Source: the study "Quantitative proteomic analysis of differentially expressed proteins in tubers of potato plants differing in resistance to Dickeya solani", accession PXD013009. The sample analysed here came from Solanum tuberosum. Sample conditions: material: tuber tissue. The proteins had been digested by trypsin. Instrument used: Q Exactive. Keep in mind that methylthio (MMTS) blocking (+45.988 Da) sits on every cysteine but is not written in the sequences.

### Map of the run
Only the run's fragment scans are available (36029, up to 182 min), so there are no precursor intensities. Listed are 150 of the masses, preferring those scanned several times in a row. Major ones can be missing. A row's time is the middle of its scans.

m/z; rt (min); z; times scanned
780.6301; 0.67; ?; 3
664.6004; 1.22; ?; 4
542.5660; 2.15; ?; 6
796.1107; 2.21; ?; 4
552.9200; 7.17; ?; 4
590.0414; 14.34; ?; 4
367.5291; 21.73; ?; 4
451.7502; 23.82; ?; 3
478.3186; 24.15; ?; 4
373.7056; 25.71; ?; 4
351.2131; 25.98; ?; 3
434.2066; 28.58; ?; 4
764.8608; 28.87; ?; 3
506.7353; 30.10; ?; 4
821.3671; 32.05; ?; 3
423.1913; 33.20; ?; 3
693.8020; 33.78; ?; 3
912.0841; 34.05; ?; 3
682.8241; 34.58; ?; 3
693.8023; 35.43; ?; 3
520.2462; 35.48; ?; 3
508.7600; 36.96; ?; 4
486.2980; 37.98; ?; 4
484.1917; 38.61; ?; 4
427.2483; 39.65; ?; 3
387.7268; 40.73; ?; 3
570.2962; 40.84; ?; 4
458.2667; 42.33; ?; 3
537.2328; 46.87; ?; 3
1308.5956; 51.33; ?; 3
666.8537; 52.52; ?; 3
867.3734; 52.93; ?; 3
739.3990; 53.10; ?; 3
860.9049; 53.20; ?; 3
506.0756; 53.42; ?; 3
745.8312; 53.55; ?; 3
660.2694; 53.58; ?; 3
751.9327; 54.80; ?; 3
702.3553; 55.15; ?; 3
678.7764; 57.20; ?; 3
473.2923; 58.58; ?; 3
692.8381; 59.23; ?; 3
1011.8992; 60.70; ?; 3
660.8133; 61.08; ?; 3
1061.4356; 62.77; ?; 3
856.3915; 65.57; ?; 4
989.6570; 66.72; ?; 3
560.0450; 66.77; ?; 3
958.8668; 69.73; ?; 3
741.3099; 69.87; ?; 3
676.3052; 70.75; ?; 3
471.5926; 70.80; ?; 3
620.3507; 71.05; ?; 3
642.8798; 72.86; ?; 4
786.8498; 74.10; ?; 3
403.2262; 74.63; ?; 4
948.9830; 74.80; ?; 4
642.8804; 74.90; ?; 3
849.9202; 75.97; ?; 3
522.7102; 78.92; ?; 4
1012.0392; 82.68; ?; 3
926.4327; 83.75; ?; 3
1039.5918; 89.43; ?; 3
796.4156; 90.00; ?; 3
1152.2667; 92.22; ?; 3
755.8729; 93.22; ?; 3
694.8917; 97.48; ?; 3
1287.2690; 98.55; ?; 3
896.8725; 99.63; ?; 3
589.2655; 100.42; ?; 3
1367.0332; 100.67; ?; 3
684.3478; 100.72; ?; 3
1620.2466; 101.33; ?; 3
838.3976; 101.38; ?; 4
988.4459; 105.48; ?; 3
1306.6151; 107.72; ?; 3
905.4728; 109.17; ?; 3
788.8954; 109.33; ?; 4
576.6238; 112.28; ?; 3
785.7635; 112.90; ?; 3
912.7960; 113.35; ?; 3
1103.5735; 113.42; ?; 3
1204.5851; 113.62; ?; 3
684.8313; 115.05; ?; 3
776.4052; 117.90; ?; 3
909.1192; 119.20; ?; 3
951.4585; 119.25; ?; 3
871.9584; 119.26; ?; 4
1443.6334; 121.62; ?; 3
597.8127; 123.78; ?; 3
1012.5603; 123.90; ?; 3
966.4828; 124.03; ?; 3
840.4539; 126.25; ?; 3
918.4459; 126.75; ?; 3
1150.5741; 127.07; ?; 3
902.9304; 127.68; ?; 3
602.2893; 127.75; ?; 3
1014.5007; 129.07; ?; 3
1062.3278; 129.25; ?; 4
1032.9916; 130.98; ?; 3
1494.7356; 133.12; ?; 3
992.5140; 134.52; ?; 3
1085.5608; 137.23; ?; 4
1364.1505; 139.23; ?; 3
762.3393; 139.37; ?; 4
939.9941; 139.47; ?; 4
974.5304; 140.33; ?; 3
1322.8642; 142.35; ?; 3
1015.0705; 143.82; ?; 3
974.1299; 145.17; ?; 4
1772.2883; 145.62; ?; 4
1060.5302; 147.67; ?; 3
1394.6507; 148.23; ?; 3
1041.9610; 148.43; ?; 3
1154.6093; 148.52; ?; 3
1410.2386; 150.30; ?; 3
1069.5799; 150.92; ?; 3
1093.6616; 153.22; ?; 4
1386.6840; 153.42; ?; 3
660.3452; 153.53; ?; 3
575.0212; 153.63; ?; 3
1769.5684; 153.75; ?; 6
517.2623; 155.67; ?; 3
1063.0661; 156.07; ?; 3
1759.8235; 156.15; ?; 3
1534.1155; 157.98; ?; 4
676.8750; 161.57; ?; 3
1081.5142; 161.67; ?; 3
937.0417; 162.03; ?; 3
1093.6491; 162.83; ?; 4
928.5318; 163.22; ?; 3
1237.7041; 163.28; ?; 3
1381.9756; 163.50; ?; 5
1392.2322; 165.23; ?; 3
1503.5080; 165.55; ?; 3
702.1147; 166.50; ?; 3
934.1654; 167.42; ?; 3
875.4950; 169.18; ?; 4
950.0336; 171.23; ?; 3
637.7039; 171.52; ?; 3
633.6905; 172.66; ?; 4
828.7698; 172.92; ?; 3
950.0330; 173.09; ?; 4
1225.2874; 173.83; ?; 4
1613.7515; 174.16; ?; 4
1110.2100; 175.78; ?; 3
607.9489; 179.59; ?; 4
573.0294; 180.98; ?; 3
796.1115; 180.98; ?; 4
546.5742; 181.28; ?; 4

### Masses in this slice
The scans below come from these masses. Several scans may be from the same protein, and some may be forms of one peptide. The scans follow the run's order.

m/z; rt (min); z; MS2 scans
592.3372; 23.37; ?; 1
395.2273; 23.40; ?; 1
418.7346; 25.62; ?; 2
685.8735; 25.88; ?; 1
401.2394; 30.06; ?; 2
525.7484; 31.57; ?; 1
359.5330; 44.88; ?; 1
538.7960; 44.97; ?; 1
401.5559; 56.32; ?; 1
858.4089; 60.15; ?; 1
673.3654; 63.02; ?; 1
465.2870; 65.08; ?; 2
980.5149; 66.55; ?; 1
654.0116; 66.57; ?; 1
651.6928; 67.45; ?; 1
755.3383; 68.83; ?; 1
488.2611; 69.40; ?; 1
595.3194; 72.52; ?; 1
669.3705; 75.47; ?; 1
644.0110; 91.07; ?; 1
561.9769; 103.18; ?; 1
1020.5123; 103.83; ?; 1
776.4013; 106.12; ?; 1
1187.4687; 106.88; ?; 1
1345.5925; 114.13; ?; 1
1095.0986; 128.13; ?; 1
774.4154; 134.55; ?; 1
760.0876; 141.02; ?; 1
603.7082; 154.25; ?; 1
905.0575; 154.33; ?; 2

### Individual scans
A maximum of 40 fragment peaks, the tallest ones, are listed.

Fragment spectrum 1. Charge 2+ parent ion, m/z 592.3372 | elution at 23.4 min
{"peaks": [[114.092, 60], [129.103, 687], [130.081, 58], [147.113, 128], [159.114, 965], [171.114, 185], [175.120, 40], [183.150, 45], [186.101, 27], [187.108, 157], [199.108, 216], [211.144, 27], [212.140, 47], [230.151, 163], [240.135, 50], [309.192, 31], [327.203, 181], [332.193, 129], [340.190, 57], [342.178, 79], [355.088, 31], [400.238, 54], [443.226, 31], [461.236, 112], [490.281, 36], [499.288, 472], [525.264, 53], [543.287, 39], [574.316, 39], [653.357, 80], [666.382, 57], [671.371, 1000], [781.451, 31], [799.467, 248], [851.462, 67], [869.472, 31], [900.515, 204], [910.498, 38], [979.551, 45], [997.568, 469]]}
Suggested sequence: SVPTKPIEGQK (confidence 99%)
From: Phosphoglucomutase, chloroplastic (PGMP, Q9M4G5)
Marked peaks:
129.103  y1-H2O
147.113  y1
159.114  a2
171.114  PT-CO internal
183.150  PI-CO internal
187.108  b2
199.108  PT internal
211.144  PI internal
212.140  TK-H2O internal
230.151  TK internal
309.192  PTK-H2O internal
327.203  PTK internal
332.193  y3
400.238  y7 2+
443.226  y4-H2O
461.236  y4
490.281  y9-H2O 2+
499.288  y9 2+
525.264  PIEGQ internal
574.316  y5
653.357  y6-H2O
666.382  PTKPIE internal
671.371  y6
781.451  y7-H2O
799.467  y7
900.515  y8
979.551  y9-H2O
997.568  y9

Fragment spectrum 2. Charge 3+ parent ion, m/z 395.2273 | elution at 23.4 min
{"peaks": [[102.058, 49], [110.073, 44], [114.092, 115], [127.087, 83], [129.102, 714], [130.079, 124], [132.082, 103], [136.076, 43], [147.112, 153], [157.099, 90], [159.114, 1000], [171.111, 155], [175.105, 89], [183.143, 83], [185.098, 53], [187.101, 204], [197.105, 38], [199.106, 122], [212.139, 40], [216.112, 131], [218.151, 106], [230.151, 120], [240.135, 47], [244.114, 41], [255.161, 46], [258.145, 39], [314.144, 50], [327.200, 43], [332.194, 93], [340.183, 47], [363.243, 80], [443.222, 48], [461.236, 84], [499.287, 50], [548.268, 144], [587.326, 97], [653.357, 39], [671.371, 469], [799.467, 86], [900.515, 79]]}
The same neutral mass as scan 1, at another charge and at about the same time. The peaks in common include that scan's y1, y3, y4, y6, y7, y8 and y9 2+.
Suggested sequence: SVPTKPIEGQK (confidence 99%)
From: Phosphoglucomutase, chloroplastic (PGMP, Q9M4G5)
Marked peaks:
129.102  y1-H2O
147.112  y1
159.114  a2
199.106  PT internal
212.139  TK-H2O internal
230.151  TK internal
258.145  y2-NH3
327.200  PTK internal
332.194  y3
443.222  y4-H2O
461.236  y4
499.287  y9 2+
653.357  y6-H2O
671.371  y6
799.467  y7
900.515  y8

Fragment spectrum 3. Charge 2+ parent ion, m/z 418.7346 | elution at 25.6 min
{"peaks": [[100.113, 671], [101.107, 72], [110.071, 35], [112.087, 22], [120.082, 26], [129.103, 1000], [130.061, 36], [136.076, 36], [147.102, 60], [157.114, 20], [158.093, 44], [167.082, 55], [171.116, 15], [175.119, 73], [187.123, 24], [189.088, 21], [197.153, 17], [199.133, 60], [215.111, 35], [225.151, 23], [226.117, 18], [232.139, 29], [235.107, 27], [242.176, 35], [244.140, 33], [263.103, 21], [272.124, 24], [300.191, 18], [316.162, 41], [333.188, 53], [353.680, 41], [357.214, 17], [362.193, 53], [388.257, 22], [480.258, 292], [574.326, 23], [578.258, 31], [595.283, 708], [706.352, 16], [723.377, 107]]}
Suggested sequence: LKDFTGR (confidence 99%)
From: Phosphoglucomutase, chloroplastic (PGMP, Q9M4G5)
Marked peaks:
101.107  imm K
112.087  imm R-NH3
120.082  imm F
158.093  y1-NH3
175.119  y1
232.139  y2
316.162  y3-NH3
333.188  y3
353.680  y6-NH3 2+
357.214  b3
362.193  y6 2+
480.258  y4
578.258  y5-NH3
595.283  y5
706.352  y6-NH3
723.377  y6

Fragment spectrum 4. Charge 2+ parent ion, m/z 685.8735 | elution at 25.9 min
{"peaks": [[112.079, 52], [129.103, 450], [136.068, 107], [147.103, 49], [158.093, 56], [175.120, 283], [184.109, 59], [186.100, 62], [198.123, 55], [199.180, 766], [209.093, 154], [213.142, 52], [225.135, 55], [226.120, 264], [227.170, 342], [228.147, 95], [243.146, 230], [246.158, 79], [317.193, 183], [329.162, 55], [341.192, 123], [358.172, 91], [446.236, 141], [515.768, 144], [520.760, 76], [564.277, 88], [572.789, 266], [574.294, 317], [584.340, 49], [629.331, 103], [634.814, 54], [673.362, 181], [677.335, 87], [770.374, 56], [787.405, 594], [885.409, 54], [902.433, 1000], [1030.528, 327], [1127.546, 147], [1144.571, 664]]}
Suggested sequence: IINKDNVQEAAR (confidence 99%)
From: Glucose-1-phosphate adenylyltransferase small subunit, chloroplastic/amyloplastic (P23509)
Marked peaks:
158.093  y1-NH3
175.120  y1
199.180  a2
228.147  y2-H2O
243.146  NK internal
246.158  y2
317.193  y3
358.172  NKD internal
446.236  y4
515.768  y9 2+
564.277  y10-NH3 2+
572.789  y10 2+
574.294  y5
584.340  b5
629.331  y11 2+
673.362  y6
770.374  y7-NH3
787.405  y7
885.409  y8-NH3
902.433  y8
1030.528  y9
1127.546  y10-NH3
1144.571  y10

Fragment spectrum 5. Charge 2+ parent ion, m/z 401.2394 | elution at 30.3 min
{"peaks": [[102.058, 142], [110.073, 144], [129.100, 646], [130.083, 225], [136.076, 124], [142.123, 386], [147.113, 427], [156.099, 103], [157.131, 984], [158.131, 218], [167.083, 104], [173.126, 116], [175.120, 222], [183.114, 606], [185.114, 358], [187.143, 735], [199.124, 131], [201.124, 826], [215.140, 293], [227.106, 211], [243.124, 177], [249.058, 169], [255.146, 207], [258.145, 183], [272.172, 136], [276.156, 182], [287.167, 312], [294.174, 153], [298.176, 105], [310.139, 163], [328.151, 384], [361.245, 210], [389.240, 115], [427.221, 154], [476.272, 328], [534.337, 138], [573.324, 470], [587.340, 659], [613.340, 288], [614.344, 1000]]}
Suggested sequence: TLPTEIK (confidence 60%); or TLPTIEK (confidence 5%); or anything else (confidence 35%)
The order of two neighbouring residues is in doubt.
From: DUF4283 domain-containing protein (KY290_036423, A0ABQ7TUL1), if the peptide is right
Marked peaks for the leading candidate:
147.113  y1
187.143  a2
215.140  b2
294.174  y5 2+
389.240  y3
587.340  y5

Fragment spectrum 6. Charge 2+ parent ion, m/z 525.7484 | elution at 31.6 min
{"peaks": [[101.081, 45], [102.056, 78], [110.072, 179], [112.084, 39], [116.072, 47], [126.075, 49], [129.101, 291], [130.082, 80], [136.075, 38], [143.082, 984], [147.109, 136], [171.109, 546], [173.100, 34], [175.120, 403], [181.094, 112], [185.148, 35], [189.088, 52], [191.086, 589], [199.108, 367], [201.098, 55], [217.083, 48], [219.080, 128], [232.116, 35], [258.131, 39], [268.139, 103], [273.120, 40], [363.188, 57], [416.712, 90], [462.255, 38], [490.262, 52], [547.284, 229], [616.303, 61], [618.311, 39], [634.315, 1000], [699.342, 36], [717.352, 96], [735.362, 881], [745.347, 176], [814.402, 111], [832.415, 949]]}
Suggested sequence: SMPTSGSLDR (confidence 99%)
From: Phosphoglucomutase, chloroplastic (PGMP, Q9M4G5)
Marked peaks:
175.120  y1
189.088  TS internal
191.086  a2
199.108  PT internal
219.080  b2
273.120  y2-NH3
416.712  y8 2+
490.262  y4
547.284  y5
616.303  y6-H2O
634.315  y6
717.352  y7-H2O
735.362  y7
814.402  y8-H2O
832.415  y8

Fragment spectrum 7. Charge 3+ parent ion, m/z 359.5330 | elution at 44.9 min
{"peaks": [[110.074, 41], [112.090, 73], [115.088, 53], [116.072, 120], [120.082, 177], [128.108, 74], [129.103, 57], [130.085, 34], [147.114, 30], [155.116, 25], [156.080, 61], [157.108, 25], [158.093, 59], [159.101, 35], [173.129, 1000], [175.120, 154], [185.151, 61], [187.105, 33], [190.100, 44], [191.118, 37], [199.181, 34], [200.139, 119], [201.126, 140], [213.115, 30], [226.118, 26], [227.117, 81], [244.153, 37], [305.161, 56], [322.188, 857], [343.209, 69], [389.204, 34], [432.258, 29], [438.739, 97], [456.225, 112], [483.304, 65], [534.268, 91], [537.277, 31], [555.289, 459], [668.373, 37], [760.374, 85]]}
Suggested sequence: SLVSRPDFR (confidence 90%)
From: Phosphoglucomutase, chloroplastic (PGMP, Q9M4G5)
Marked peaks:
120.082  imm F
157.108  y1-H2O
158.093  y1-NH3
173.129  a2
175.120  y1
201.126  b2
305.161  y2-NH3
322.188  y2
343.209  VSR internal
389.204  y6 2+
438.739  y7 2+
534.268  y4
760.374  y6-NH3

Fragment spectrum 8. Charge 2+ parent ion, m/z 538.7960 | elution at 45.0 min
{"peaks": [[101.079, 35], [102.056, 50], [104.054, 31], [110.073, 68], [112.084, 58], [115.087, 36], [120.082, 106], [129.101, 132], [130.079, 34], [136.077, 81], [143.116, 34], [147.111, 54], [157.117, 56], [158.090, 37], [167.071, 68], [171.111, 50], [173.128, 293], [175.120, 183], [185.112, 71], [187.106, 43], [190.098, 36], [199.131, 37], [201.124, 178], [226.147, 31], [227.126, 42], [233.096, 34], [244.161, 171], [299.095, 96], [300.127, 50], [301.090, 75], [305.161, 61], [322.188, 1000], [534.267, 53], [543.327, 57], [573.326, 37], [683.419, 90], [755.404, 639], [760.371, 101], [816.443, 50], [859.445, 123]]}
The same neutral mass as scan 7, at another charge and at about the same time. Shared peaks include scan 7's b2, y1, y2 and y4.
Suggested sequence: SLVSRPDFR (confidence 70%); or anything else (confidence 30%)
From: Phosphoglucomutase, chloroplastic (PGMP, Q9M4G5), if the peptide is right
Marked peaks:
120.082  imm F
158.090  y1-NH3
173.128  a2
175.120  y1
187.106  VS internal
201.124  b2
305.161  y2-NH3
322.188  y2
534.267  y4
543.327  b5
755.404  b7
760.371  y6-NH3
859.445  y7-NH3

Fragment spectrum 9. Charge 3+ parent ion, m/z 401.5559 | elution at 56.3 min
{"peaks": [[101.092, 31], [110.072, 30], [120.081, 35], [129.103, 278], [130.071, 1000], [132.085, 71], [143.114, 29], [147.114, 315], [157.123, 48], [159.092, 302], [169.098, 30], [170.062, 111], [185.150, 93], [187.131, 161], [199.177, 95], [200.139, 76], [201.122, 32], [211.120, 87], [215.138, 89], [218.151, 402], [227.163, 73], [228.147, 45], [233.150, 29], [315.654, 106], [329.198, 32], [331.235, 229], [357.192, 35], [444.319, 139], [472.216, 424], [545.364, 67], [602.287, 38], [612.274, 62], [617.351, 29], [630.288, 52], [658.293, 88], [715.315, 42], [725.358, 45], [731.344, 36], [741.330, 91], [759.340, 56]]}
Suggested sequence: AREDWTIIAK (confidence 99%)
From: Non-green plastid inner envelope membrane protein (LOC102591178, M1CY08)
Marked peaks:
129.103  y1-H2O
147.114  y1
159.092  imm W
200.139  y2-H2O
201.122  y2-NH3
211.120  b2-NH3
215.138  TI internal
218.151  y2
228.147  b2
329.198  a3
331.235  y3
357.192  b3
444.319  y4
472.216  b4
545.364  y5
658.293  b5
731.344  a6
741.330  b6-H2O
759.340  b6

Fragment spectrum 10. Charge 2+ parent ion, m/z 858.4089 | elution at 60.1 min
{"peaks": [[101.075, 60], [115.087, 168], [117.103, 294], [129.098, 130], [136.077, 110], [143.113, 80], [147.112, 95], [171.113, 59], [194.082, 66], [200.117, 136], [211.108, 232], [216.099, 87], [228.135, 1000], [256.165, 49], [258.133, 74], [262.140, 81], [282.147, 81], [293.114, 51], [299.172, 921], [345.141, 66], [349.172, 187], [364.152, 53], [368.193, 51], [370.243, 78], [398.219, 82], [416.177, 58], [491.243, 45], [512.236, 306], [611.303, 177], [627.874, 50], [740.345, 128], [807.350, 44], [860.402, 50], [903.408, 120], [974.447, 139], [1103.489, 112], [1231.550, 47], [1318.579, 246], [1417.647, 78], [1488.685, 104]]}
Suggested sequence: VQAVSQEAYEVYSDK (confidence 99%)
From: Non-green plastid inner envelope membrane protein (LOC102591178, M1CY08)
Marked peaks:
136.077  imm Y
147.112  y1
171.113  AV internal
211.108  b2-NH3
216.099  SQ internal
228.135  b2
262.140  y2
282.147  b3-NH3
293.114  YE internal
299.172  b3
345.141  SQE internal
349.172  y3
364.152  EAY internal
416.177  SQEA internal
512.236  y4
611.303  y5
740.345  y6
903.408  y7
974.447  y8
1103.489  y9
1231.550  y10
1318.579  y11
1417.647  y12
1488.685  y13

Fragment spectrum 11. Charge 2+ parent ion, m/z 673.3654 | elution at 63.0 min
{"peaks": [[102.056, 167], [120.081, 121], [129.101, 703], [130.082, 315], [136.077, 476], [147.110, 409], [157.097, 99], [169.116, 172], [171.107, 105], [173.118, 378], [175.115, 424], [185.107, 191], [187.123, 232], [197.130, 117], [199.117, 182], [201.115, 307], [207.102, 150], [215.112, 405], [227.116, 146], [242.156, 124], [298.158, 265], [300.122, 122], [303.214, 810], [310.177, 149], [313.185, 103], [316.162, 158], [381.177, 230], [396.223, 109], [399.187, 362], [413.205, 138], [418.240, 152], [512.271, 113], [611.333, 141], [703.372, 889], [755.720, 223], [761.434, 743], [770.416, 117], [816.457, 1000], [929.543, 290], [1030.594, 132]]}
Suggested sequence: VDTTILGLDDKR (confidence 90%)
From: Glucose-1-phosphate adenylyltransferase small subunit, chloroplastic/amyloplastic (P23509)
Marked peaks:
303.214  y2
399.187  b4-H2O
418.240  y3
512.271  b5-H2O
703.372  y6
816.457  y7
929.543  y8
1030.594  y9

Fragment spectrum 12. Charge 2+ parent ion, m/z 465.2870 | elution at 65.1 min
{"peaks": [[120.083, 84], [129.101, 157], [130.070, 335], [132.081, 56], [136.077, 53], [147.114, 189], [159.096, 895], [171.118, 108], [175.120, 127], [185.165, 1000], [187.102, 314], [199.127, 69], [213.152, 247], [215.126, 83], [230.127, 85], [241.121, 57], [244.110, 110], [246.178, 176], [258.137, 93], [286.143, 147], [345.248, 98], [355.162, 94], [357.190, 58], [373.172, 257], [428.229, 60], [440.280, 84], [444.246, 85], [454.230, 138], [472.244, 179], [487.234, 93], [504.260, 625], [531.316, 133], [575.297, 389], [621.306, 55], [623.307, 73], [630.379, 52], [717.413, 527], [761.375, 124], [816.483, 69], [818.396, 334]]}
Suggested sequence: LVSVADVVK (confidence 99%)
From: Phosphoglucomutase, chloroplastic (PGMP, Q9M4G5)
Marked peaks:
129.101  y1-H2O
147.114  y1
185.165  a2
246.178  y2
345.248  y3
373.172  SVAD internal
531.316  y5
630.379  y6
717.413  y7
816.483  y8

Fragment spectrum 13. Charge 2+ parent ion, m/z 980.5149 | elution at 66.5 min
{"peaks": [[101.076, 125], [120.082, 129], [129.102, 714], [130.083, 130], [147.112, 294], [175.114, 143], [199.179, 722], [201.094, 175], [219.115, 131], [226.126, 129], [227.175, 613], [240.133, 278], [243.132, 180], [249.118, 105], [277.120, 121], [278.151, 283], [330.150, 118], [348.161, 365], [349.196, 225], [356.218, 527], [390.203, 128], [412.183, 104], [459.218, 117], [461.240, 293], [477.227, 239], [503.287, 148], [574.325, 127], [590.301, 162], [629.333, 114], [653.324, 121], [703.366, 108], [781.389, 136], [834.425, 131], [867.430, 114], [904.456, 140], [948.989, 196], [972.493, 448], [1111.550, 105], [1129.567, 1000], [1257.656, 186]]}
Suggested sequence: IIEFAEKPQGEQLQAMK (confidence 99%)
From: Glucose-1-phosphate adenylyltransferase small subunit, chloroplastic/amyloplastic (P23509)
Marked peaks:
120.082  imm F
129.102  y1-H2O
147.112  y1
199.179  a2
219.115  FA internal
227.175  b2
243.132  IE internal
277.120  EF internal
278.151  y2
356.218  b3
390.203  IEF internal
412.183  PQGE internal
461.240  IEFA internal
503.287  b4
574.325  b5
629.333  y11 2+
653.324  PQGEQL internal
703.366  b6
867.430  y15 2+
904.456  y8
1111.550  y10-H2O
1129.567  y10
1257.656  y11

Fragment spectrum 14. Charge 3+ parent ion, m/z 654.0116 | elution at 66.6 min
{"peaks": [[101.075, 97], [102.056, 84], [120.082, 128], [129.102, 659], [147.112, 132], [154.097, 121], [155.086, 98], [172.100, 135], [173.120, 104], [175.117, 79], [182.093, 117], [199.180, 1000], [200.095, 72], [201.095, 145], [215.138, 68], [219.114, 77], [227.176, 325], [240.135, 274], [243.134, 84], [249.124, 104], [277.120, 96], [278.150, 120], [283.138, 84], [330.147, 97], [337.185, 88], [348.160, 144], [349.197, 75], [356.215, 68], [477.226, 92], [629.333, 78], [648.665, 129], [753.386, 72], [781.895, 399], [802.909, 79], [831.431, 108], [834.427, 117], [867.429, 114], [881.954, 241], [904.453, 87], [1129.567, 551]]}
Same neutral mass as scan 13, in a different charge state and at about the same time. The peaks in common include scan 13's b2, b3, y1, y2, y8, y10, y11 2+ and y15 2+.
Suggested sequence: IIEFAEKPQGEQLQAMK (confidence 99%)
From: Glucose-1-phosphate adenylyltransferase small subunit, chloroplastic/amyloplastic (P23509)
Marked peaks:
102.056  imm E
120.082  imm F
129.102  y1-H2O
147.112  y1
199.180  a2
215.138  IE-CO internal
219.114  FA internal
227.176  b2
243.134  IE internal
249.124  EF-CO internal
277.120  EF internal
278.150  y2
283.138  PQG internal
356.215  b3
629.333  y11 2+
802.909  y14 2+
867.429  y15 2+
904.453  y8
1129.567  y10

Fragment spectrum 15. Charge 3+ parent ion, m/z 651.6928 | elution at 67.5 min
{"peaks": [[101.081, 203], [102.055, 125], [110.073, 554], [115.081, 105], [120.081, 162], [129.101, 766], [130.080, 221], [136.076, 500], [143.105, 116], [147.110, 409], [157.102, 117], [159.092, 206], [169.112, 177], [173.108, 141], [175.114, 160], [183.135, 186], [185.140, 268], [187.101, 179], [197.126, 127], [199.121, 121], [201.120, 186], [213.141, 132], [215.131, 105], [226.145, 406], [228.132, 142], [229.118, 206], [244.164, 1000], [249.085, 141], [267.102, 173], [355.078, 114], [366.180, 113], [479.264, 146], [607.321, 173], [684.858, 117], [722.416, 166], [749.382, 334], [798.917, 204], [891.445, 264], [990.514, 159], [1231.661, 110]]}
Suggested sequence: LNNHGNLGAVLQHEVIPK (confidence 99%)
From: Mitochondrial outer membrane protein porin 2-like (KY290_016994, A0ABQ7VA76)
Marked peaks:
102.055  imm E
110.073  imm H
129.101  y1-H2O
147.110  y1
228.132  b2
244.164  y2
479.264  HEVI internal
607.321  b12-H2O 2+
684.858  b13 2+
722.416  y6
749.382  b14 2+
798.917  b15 2+
891.445  b9
990.514  b10
1231.661  b12

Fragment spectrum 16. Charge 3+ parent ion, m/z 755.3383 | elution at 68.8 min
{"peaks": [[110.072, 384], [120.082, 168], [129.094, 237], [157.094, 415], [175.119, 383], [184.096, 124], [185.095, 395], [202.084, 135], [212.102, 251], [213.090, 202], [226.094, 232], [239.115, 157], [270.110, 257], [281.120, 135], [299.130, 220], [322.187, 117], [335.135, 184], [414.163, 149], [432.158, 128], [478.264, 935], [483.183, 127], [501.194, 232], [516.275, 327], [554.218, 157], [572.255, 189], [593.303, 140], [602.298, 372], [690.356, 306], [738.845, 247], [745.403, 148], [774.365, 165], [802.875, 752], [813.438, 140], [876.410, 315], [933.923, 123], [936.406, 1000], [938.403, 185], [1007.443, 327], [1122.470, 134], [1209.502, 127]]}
Suggested sequence: ENGPDFGAASDGDGDRNMILGR (confidence 90%)
From: Phosphoglucomutase, chloroplastic (PGMP, Q9M4G5)
Marked peaks:
120.082  imm F
175.119  y1
270.110  GPD internal
516.275  y9 2+
602.298  y11 2+
738.845  y14 2+
774.365  y15 2+
802.875  y16 2+
876.410  y17 2+
933.923  y18 2+
Apparently also in the isolation window: SPNSDAPCPDGVFR, 2+, precursor 754.32. Ions: y2 322.187, b5 501.194, y5 593.303, y6 690.356, y8 936.406, y9 1007.443, y10 1122.470, y11 1209.502

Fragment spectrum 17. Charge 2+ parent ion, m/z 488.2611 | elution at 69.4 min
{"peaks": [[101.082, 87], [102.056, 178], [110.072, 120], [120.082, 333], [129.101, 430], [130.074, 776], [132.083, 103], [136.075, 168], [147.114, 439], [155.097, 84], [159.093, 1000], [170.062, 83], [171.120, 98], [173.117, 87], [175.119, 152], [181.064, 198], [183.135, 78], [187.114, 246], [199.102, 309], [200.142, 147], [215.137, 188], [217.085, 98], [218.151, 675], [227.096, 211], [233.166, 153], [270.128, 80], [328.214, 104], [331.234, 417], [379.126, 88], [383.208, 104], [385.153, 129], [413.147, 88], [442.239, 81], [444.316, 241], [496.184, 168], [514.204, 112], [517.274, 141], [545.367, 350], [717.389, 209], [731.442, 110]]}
Against scan 9, this peptide measures about 227.14 Da lighter. Recurring here: scan 9's y1, y2, y3, y4 and y5.
Suggested sequence: EDWTIIAK (confidence 99%)
From: Non-green plastid inner envelope membrane protein (LOC102591178, M1CY08)
Marked peaks:
102.056  a1
129.101  y1-H2O
147.114  y1
159.093  imm W
200.142  y2-H2O
215.137  TI internal
217.085  a2
218.151  y2
331.234  y3
413.147  b3-H2O
444.316  y4
545.367  y5
731.442  y6

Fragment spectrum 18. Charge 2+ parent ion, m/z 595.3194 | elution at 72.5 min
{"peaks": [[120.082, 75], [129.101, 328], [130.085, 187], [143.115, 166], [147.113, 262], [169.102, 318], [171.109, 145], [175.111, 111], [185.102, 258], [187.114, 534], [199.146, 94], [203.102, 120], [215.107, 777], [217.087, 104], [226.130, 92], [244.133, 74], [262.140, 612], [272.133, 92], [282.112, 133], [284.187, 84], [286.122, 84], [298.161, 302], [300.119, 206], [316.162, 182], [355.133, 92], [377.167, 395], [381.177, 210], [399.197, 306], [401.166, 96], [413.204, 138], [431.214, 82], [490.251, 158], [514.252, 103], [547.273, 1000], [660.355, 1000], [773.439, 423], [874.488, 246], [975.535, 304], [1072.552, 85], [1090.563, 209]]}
Relative to scan 11, the neutral mass is about 156.09 Da lighter. Shifted by that mass: that scan's y3 to 262.140 (y2 here), y6 to 547.273 (y5 here), y7 to 660.355 (y6 here), y8 to 773.439 (y7 here), y9 to 874.488 (y8 here).
Suggested sequence: VDTTILGLDDK (confidence 99%)
From: Glucose-1-phosphate adenylyltransferase small subunit, chloroplastic/amyloplastic (P23509)
Marked peaks:
129.101  y1-H2O
130.085  y1-NH3
147.113  y1
203.102  TT internal
262.140  y2
377.167  y3
401.166  GLDD internal
431.214  DTTI internal
490.251  y4
547.273  y5
660.355  y6
773.439  y7
874.488  y8
975.535  y9
1072.552  y10-H2O
1090.563  y10

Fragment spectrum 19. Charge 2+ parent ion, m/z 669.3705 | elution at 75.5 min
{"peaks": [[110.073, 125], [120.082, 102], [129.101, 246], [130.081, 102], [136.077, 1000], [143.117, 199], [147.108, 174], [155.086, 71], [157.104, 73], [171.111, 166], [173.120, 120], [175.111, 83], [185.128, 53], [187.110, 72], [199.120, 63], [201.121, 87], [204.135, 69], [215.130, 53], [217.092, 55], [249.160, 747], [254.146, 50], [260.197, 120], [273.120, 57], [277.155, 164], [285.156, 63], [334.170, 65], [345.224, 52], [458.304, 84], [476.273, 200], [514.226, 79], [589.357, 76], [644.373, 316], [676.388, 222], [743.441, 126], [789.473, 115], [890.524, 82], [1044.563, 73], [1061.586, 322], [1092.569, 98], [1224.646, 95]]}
Suggested sequence: IYGNTLSISEIK (confidence 99%)
From: Phosphoglucomutase, chloroplastic (PGMP, Q9M4G5)
Marked peaks:
129.101  y1-H2O
136.077  imm Y
249.160  a2
260.197  y2
273.120  GNT internal
277.155  b2
476.273  y4
589.357  y5
676.388  y6
789.473  y7
890.524  y8
1044.563  y10-NH3
1061.586  y10
1224.646  y11

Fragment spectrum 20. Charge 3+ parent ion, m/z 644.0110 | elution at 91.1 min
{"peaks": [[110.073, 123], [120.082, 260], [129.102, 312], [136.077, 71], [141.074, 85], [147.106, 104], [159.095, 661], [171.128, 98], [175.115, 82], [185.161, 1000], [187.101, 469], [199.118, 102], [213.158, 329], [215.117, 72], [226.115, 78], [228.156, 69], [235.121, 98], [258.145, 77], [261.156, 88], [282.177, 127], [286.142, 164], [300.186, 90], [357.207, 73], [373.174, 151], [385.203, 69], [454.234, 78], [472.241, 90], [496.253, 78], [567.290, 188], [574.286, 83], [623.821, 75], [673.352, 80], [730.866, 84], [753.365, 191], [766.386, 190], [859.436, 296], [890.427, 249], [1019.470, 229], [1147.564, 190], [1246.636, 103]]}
Suggested sequence: LVSVADVVKEHWATYGR (confidence 99%)
From: a variant or close relative of Phosphoglucomutase, chloroplastic (PGMP, Q9M4G5)
Marked peaks:
110.073  imm H
136.077  imm Y
213.158  b2
215.117  y2-NH3
258.145  KE internal
282.177  b3-H2O
286.142  VAD internal
300.186  b3
373.174  SVAD internal
496.253  y4
567.290  y5
574.286  y9 2+
623.821  y10 2+
673.352  y11 2+
730.866  y12 2+
753.365  y6
766.386  y13 2+
859.436  y15 2+
890.427  y7
1019.470  y8
1147.564  y9
1246.636  y10

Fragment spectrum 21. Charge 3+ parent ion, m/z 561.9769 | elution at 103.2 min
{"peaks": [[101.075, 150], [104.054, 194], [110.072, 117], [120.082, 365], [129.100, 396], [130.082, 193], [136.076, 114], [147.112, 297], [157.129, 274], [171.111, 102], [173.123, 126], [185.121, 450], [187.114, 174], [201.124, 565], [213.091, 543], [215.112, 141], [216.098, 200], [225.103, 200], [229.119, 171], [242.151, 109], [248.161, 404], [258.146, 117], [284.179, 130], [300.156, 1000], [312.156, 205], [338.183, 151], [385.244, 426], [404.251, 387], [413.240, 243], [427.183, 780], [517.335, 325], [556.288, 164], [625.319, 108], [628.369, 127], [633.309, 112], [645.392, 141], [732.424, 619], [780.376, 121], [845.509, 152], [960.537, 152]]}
Suggested sequence: IADIPDVDLSQLGVTK (confidence 99%)
From: Phosphoglucomutase, chloroplastic (PGMP, Q9M4G5)
Marked peaks:
147.112  y1
248.161  y2
258.146  GVT internal
300.156  b3
312.156  PDV internal
385.244  a4
404.251  y4
413.240  b4
427.183  PDVD internal
517.335  y5
625.319  b6
628.369  y6-NH3
645.392  y6
732.424  y7
845.509  y8
960.537  y9
Apparently also in the isolation window: SHIFAVNMFEDIEK, 3+, precursor 560.61. Ions: b3 338.183, b5 556.288, y5 633.309, y6 780.376

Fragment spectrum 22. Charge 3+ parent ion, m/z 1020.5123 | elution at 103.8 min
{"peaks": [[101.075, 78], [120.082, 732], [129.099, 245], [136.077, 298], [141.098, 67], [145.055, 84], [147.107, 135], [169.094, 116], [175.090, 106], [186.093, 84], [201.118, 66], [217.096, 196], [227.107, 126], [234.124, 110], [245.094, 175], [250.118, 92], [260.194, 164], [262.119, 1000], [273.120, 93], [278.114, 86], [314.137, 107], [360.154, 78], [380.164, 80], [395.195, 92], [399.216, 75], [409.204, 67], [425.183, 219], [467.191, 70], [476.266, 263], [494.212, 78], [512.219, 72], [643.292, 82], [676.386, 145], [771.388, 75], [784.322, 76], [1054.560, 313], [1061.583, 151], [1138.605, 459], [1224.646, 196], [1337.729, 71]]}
Against scan 19, the neutral mass is about 1721.79 Da heavier. The peaks in common include that scan's y2, y4, y6, y10 and y11.
Suggested sequence: FNYSSGQPAPESITDKIYGNTLSISEIK (confidence 90%)
From: Phosphoglucomutase, chloroplastic (PGMP, Q9M4G5)
Marked peaks:
120.082  imm F
136.077  imm Y
234.124  a2
245.094  b2-NH3
250.118  NY-CO internal
260.194  y2
262.119  b2
273.120  SGQ internal
278.114  NY internal
314.137  PES internal
395.195  PAPE internal
425.183  b3
476.266  y4
512.219  b4
643.292  PESITD internal
676.386  y6
784.322  b7
1054.560  y19 2+
1061.583  y10
1138.605  y21 2+
1224.646  y11
1337.729  y12

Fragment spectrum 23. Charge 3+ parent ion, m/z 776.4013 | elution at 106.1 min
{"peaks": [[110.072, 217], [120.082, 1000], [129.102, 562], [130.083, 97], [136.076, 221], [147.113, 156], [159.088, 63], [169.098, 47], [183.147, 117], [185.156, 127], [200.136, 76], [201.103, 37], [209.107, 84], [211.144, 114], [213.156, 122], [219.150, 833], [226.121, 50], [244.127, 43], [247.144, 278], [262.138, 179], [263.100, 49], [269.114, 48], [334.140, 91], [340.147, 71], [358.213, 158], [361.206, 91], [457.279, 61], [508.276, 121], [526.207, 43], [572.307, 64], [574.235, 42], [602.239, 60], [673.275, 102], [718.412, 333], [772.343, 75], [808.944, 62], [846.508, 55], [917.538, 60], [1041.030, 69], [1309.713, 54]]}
Suggested sequence: FVFDAMHAVTGAYAKPIFVDK (confidence 99%)
From: Phosphoglucomutase, chloroplastic (PGMP, Q9M4G5)
Marked peaks:
110.072  imm H
120.082  imm F
129.102  y1-H2O
136.076  imm Y
147.113  y1
211.144  PI internal
219.150  a2
244.127  y2-H2O
247.144  b2
262.138  y2
334.140  FDA internal
358.213  PIF internal
361.206  y3
457.279  PIFV internal
508.276  y4
572.307  PIFVD internal
718.412  y6
808.944  y15 2+
846.508  y7
917.538  y8
1041.030  y19 2+
1309.713  y12

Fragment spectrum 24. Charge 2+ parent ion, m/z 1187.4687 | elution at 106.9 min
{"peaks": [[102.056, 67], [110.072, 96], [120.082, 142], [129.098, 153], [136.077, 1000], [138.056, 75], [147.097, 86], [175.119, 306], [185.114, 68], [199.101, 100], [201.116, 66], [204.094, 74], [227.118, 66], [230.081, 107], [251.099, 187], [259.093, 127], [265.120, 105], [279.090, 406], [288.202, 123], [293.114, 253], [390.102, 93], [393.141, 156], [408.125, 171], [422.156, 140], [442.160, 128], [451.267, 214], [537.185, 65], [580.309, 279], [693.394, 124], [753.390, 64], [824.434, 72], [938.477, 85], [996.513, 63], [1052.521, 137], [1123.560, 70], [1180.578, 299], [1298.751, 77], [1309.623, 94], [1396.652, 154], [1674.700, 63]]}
Suggested sequence: YDYEECESEGANNMIEYLR (confidence 99%)
From: Phosphoglucomutase, chloroplastic (PGMP, Q9M4G5)
Marked peaks:
102.056  imm E
136.077  imm Y
175.119  y1
259.093  EE internal
265.120  YE-CO internal
288.202  y2
293.114  YE internal
422.156  YEE internal
442.160  b3
451.267  y3
537.185  DYEE internal
580.309  y4
693.394  y5
824.434  y6
938.477  y7
1052.521  y8
1123.560  y9
1180.578  y10
1309.623  y11
1396.652  y12
1674.700  y14

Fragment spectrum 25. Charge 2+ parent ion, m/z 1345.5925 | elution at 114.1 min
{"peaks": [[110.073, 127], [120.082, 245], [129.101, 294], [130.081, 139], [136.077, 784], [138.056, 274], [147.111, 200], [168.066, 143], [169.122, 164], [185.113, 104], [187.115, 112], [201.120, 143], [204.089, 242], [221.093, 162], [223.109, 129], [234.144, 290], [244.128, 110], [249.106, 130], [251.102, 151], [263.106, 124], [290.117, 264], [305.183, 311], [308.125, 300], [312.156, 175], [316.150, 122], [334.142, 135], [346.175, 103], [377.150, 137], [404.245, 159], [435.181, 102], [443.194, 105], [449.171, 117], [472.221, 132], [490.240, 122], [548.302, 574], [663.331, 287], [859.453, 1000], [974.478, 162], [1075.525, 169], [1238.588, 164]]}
Suggested sequence: YGSYSLDFADDFAYTDPVDGSVASK (confidence 99%)
From: Phosphoglucomutase, chloroplastic (PGMP, Q9M4G5)
Marked peaks:
120.082  imm F
129.101  y1-H2O
136.077  imm Y
147.111  y1
221.093  b2
223.109  SY-CO internal
234.144  y2
244.128  GSV internal
251.102  SY internal
290.117  b3-H2O
305.183  y3
308.125  b3
312.156  DPV internal
316.150  SLD internal
334.142  DFA internal
404.245  y4
548.302  y6
663.331  y7
859.453  y9
974.478  y10
1075.525  y11
1238.588  y12

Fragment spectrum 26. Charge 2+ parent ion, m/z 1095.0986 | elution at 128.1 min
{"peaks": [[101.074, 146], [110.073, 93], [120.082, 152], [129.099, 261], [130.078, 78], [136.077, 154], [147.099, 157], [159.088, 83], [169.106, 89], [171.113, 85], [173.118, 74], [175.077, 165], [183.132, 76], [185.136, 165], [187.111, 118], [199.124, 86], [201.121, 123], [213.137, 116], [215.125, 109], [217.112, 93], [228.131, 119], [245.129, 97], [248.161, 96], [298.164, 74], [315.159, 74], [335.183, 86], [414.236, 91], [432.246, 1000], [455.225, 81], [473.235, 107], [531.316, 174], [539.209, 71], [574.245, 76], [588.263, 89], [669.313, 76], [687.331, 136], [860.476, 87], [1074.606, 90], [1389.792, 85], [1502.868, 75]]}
Suggested sequence: VDTGSNILTTLTLTDIVPSTK (confidence 90%)
From: Mitochondrial outer membrane protein porin 2-like (KY290_016994, A0ABQ7VA76)
Marked peaks:
187.111  a2
248.161  y2
414.236  y4-H2O
432.246  y4
531.316  y5
574.245  b6
669.313  b7-H2O
687.331  b7
860.476  y8
1074.606  y10
1389.792  y13
1502.868  y14

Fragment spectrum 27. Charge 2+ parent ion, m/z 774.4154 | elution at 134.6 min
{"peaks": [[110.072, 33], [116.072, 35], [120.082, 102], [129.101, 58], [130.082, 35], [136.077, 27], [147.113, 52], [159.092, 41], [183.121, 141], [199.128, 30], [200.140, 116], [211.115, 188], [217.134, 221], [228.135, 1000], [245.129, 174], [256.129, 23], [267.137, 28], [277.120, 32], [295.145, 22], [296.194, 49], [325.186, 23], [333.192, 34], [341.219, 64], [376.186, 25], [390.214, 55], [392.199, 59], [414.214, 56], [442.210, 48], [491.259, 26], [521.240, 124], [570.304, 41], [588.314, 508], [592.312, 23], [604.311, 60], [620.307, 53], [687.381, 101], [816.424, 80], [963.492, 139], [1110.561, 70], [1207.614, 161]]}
Suggested sequence: LNLPFFEVPTGWK (confidence 99%)
From: Phosphoglucomutase, chloroplastic (PGMP, Q9M4G5)
Marked peaks:
120.082  imm F
129.101  y1-H2O
147.113  y1
159.092  imm W
200.140  a2
217.134  PF-CO internal
228.135  b2
245.129  PF internal
256.129  PTG internal
277.120  FE internal
295.145  FF internal
325.186  NLP internal
333.192  y2
341.219  b3
376.186  FEV internal
390.214  y3
392.199  PFF internal
442.210  PTGW internal
491.259  y4
521.240  PFFE internal
570.304  y5-H2O
588.314  y5
604.311  y10 2+
620.307  PFFEV internal
687.381  y6
816.424  y7
963.492  y8
1110.561  y9
1207.614  y10

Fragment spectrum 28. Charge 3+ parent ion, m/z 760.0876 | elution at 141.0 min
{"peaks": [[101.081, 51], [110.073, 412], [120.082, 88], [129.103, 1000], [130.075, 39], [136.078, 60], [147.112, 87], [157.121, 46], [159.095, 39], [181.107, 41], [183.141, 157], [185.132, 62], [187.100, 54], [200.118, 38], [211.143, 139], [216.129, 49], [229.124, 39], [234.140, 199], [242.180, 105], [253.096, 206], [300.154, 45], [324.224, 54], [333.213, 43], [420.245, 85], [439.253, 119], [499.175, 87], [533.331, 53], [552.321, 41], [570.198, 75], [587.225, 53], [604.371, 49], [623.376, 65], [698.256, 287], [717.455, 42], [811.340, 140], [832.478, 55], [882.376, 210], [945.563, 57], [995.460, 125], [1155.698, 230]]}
Suggested sequence: HDMDAQIALKPLIDLALSVSK (confidence 99%)
From: Phosphoglucomutase, chloroplastic (PGMP, Q9M4G5)
Marked peaks:
110.073  imm H
129.103  y1-H2O
147.112  y1
211.143  PL internal
253.096  b2
300.154  DLA internal
333.213  y3
420.245  y4
439.253  PLID internal
533.331  y5
570.198  b5
604.371  y6
623.376  PLIDLA internal
698.256  b6
717.455  y7
811.340  b7
832.478  y8
882.376  b8
945.563  y9
995.460  b9
1155.698  y11

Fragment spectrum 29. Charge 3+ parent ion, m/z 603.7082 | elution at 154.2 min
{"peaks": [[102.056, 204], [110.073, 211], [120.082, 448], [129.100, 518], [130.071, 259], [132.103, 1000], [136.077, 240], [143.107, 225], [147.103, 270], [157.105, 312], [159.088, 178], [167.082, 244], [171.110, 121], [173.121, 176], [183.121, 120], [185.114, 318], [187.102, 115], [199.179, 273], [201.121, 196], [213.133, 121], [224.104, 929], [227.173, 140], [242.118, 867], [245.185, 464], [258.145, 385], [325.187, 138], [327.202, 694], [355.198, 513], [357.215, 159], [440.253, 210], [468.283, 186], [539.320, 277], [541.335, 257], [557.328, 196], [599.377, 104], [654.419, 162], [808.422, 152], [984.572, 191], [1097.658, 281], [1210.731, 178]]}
Suggested sequence: SGIVTVIKDALIPSGIII (confidence 90%)
From: Glucose-1-phosphate adenylyltransferase small subunit, chloroplastic/amyloplastic (P23509)
Marked peaks:
132.103  y1
227.173  y2-H2O
245.185  y2
258.145  b3
355.198  IPSG internal
357.215  b4
440.253  b5-H2O
468.283  PSGII internal
539.320  b6-H2O
557.328  b6
599.377  y6
984.572  b10
1097.658  b11
1210.731  b12

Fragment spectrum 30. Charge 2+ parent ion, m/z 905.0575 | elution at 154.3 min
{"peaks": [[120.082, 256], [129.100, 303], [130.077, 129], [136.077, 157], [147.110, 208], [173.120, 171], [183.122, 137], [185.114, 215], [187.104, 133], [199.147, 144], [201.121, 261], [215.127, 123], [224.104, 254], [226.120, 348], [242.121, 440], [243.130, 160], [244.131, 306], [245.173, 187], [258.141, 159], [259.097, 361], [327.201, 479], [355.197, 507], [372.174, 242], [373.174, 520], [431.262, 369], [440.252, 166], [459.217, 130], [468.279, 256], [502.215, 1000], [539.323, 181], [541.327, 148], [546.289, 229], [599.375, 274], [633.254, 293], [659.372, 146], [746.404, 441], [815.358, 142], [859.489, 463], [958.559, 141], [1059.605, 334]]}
Suggested sequence: SGIVTVIKDALIPSGIII (confidence 60%); or anything else (confidence 40%)
From: Glucose-1-phosphate adenylyltransferase small subunit, chloroplastic/amyloplastic (P23509), if the peptide is right
Marked peaks:
258.141  b3
440.252  b5-H2O
539.323  b6-H2O
599.375  y6

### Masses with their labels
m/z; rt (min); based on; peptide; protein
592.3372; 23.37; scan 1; SVPTKPIEGQK; PGMP
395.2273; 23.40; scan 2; SVPTKPIEGQK; PGMP
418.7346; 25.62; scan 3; LKDFTGR; PGMP
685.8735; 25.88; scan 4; IINKDNVQEAAR; Glucose-1-phosphate adenylyltransferase small subunit, chloroplastic/amyloplastic (P23509)
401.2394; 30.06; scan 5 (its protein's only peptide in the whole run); TLPTEIK (uncertain); DUF4283 domain-containing protein (A0ABQ7TUL1), if the peptide is right (rests on one peptide)
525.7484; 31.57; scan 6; SMPTSGSLDR; PGMP
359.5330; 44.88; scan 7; SLVSRPDFR; PGMP
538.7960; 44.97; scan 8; SLVSRPDFR (uncertain); PGMP, if the peptide is right
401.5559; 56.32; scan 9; AREDWTIIAK; Non-green plastid inner envelope membrane protein (M1CY08)
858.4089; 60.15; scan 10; VQAVSQEAYEVYSDK; Non-green plastid inner envelope membrane protein (M1CY08)
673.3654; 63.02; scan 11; VDTTILGLDDKR; Glucose-1-phosphate adenylyltransferase small subunit, chloroplastic/amyloplastic (P23509)
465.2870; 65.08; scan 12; LVSVADVVK; PGMP
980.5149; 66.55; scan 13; IIEFAEKPQGEQLQAMK; Glucose-1-phosphate adenylyltransferase small subunit, chloroplastic/amyloplastic (P23509)
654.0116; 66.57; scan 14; IIEFAEKPQGEQLQAMK; Glucose-1-phosphate adenylyltransferase small subunit, chloroplastic/amyloplastic (P23509)
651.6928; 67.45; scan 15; LNNHGNLGAVLQHEVIPK; Mitochondrial outer membrane protein porin 2-like (A0ABQ7VA76)
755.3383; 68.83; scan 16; ENGPDFGAASDGDGDRNMILGR; PGMP
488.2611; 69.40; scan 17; EDWTIIAK; Non-green plastid inner envelope membrane protein (M1CY08)
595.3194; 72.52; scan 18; VDTTILGLDDK; Glucose-1-phosphate adenylyltransferase small subunit, chloroplastic/amyloplastic (P23509)
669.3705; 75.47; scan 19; IYGNTLSISEIK; PGMP
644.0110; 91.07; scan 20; LVSVADVVKEHWATYGR; a variant or close relative of PGMP
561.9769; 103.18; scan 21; IADIPDVDLSQLGVTK; PGMP
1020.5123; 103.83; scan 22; FNYSSGQPAPESITDKIYGNTLSISEIK; PGMP
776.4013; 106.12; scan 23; FVFDAMHAVTGAYAKPIFVDK; PGMP
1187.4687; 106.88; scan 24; YDYEECESEGANNMIEYLR; PGMP
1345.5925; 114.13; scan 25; YGSYSLDFADDFAYTDPVDGSVASK; PGMP
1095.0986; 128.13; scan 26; VDTGSNILTTLTLTDIVPSTK; Mitochondrial outer membrane protein porin 2-like (A0ABQ7VA76)
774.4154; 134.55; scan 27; LNLPFFEVPTGWK; PGMP
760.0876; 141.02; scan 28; HDMDAQIALKPLIDLALSVSK; PGMP
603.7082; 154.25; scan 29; SGIVTVIKDALIPSGIII; Glucose-1-phosphate adenylyltransferase small subunit, chloroplastic/amyloplastic (P23509)
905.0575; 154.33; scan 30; SGIVTVIKDALIPSGIII (uncertain); Glucose-1-phosphate adenylyltransferase small subunit, chloroplastic/amyloplastic (P23509), if the peptide is right

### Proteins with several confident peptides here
- Scans 1, 2, 3, 6, 7, 12, 16, 19, 20, 21, 22, 23, 24, 25, 27 and 28: 15 peptides of Phosphoglucomutase, chloroplastic (PGMP, Q9M4G5) or of its close relatives. Scan 8 may belong here too.
- Scans 4, 11, 13, 14, 18 and 29: 5 peptides of Glucose-1-phosphate adenylyltransferase small subunit, chloroplastic/amyloplastic (P23509). These scans cover residues 262-290, 484-495 and 504-521 of its 521 residues. Scan 30 may belong here too.
- Scans 9, 10 and 17: 3 peptides of Non-green plastid inner envelope membrane protein (LOC102591178, M1CY08). These scans cover residues 107-121 and 140-149 of its 319 residues.
- Scans 15 and 26: 2 peptides of Mitochondrial outer membrane protein porin 2-like (KY290_016994, A0ABQ7VA76). These scans cover residues 69-89 and 229-246 of its 274 residues.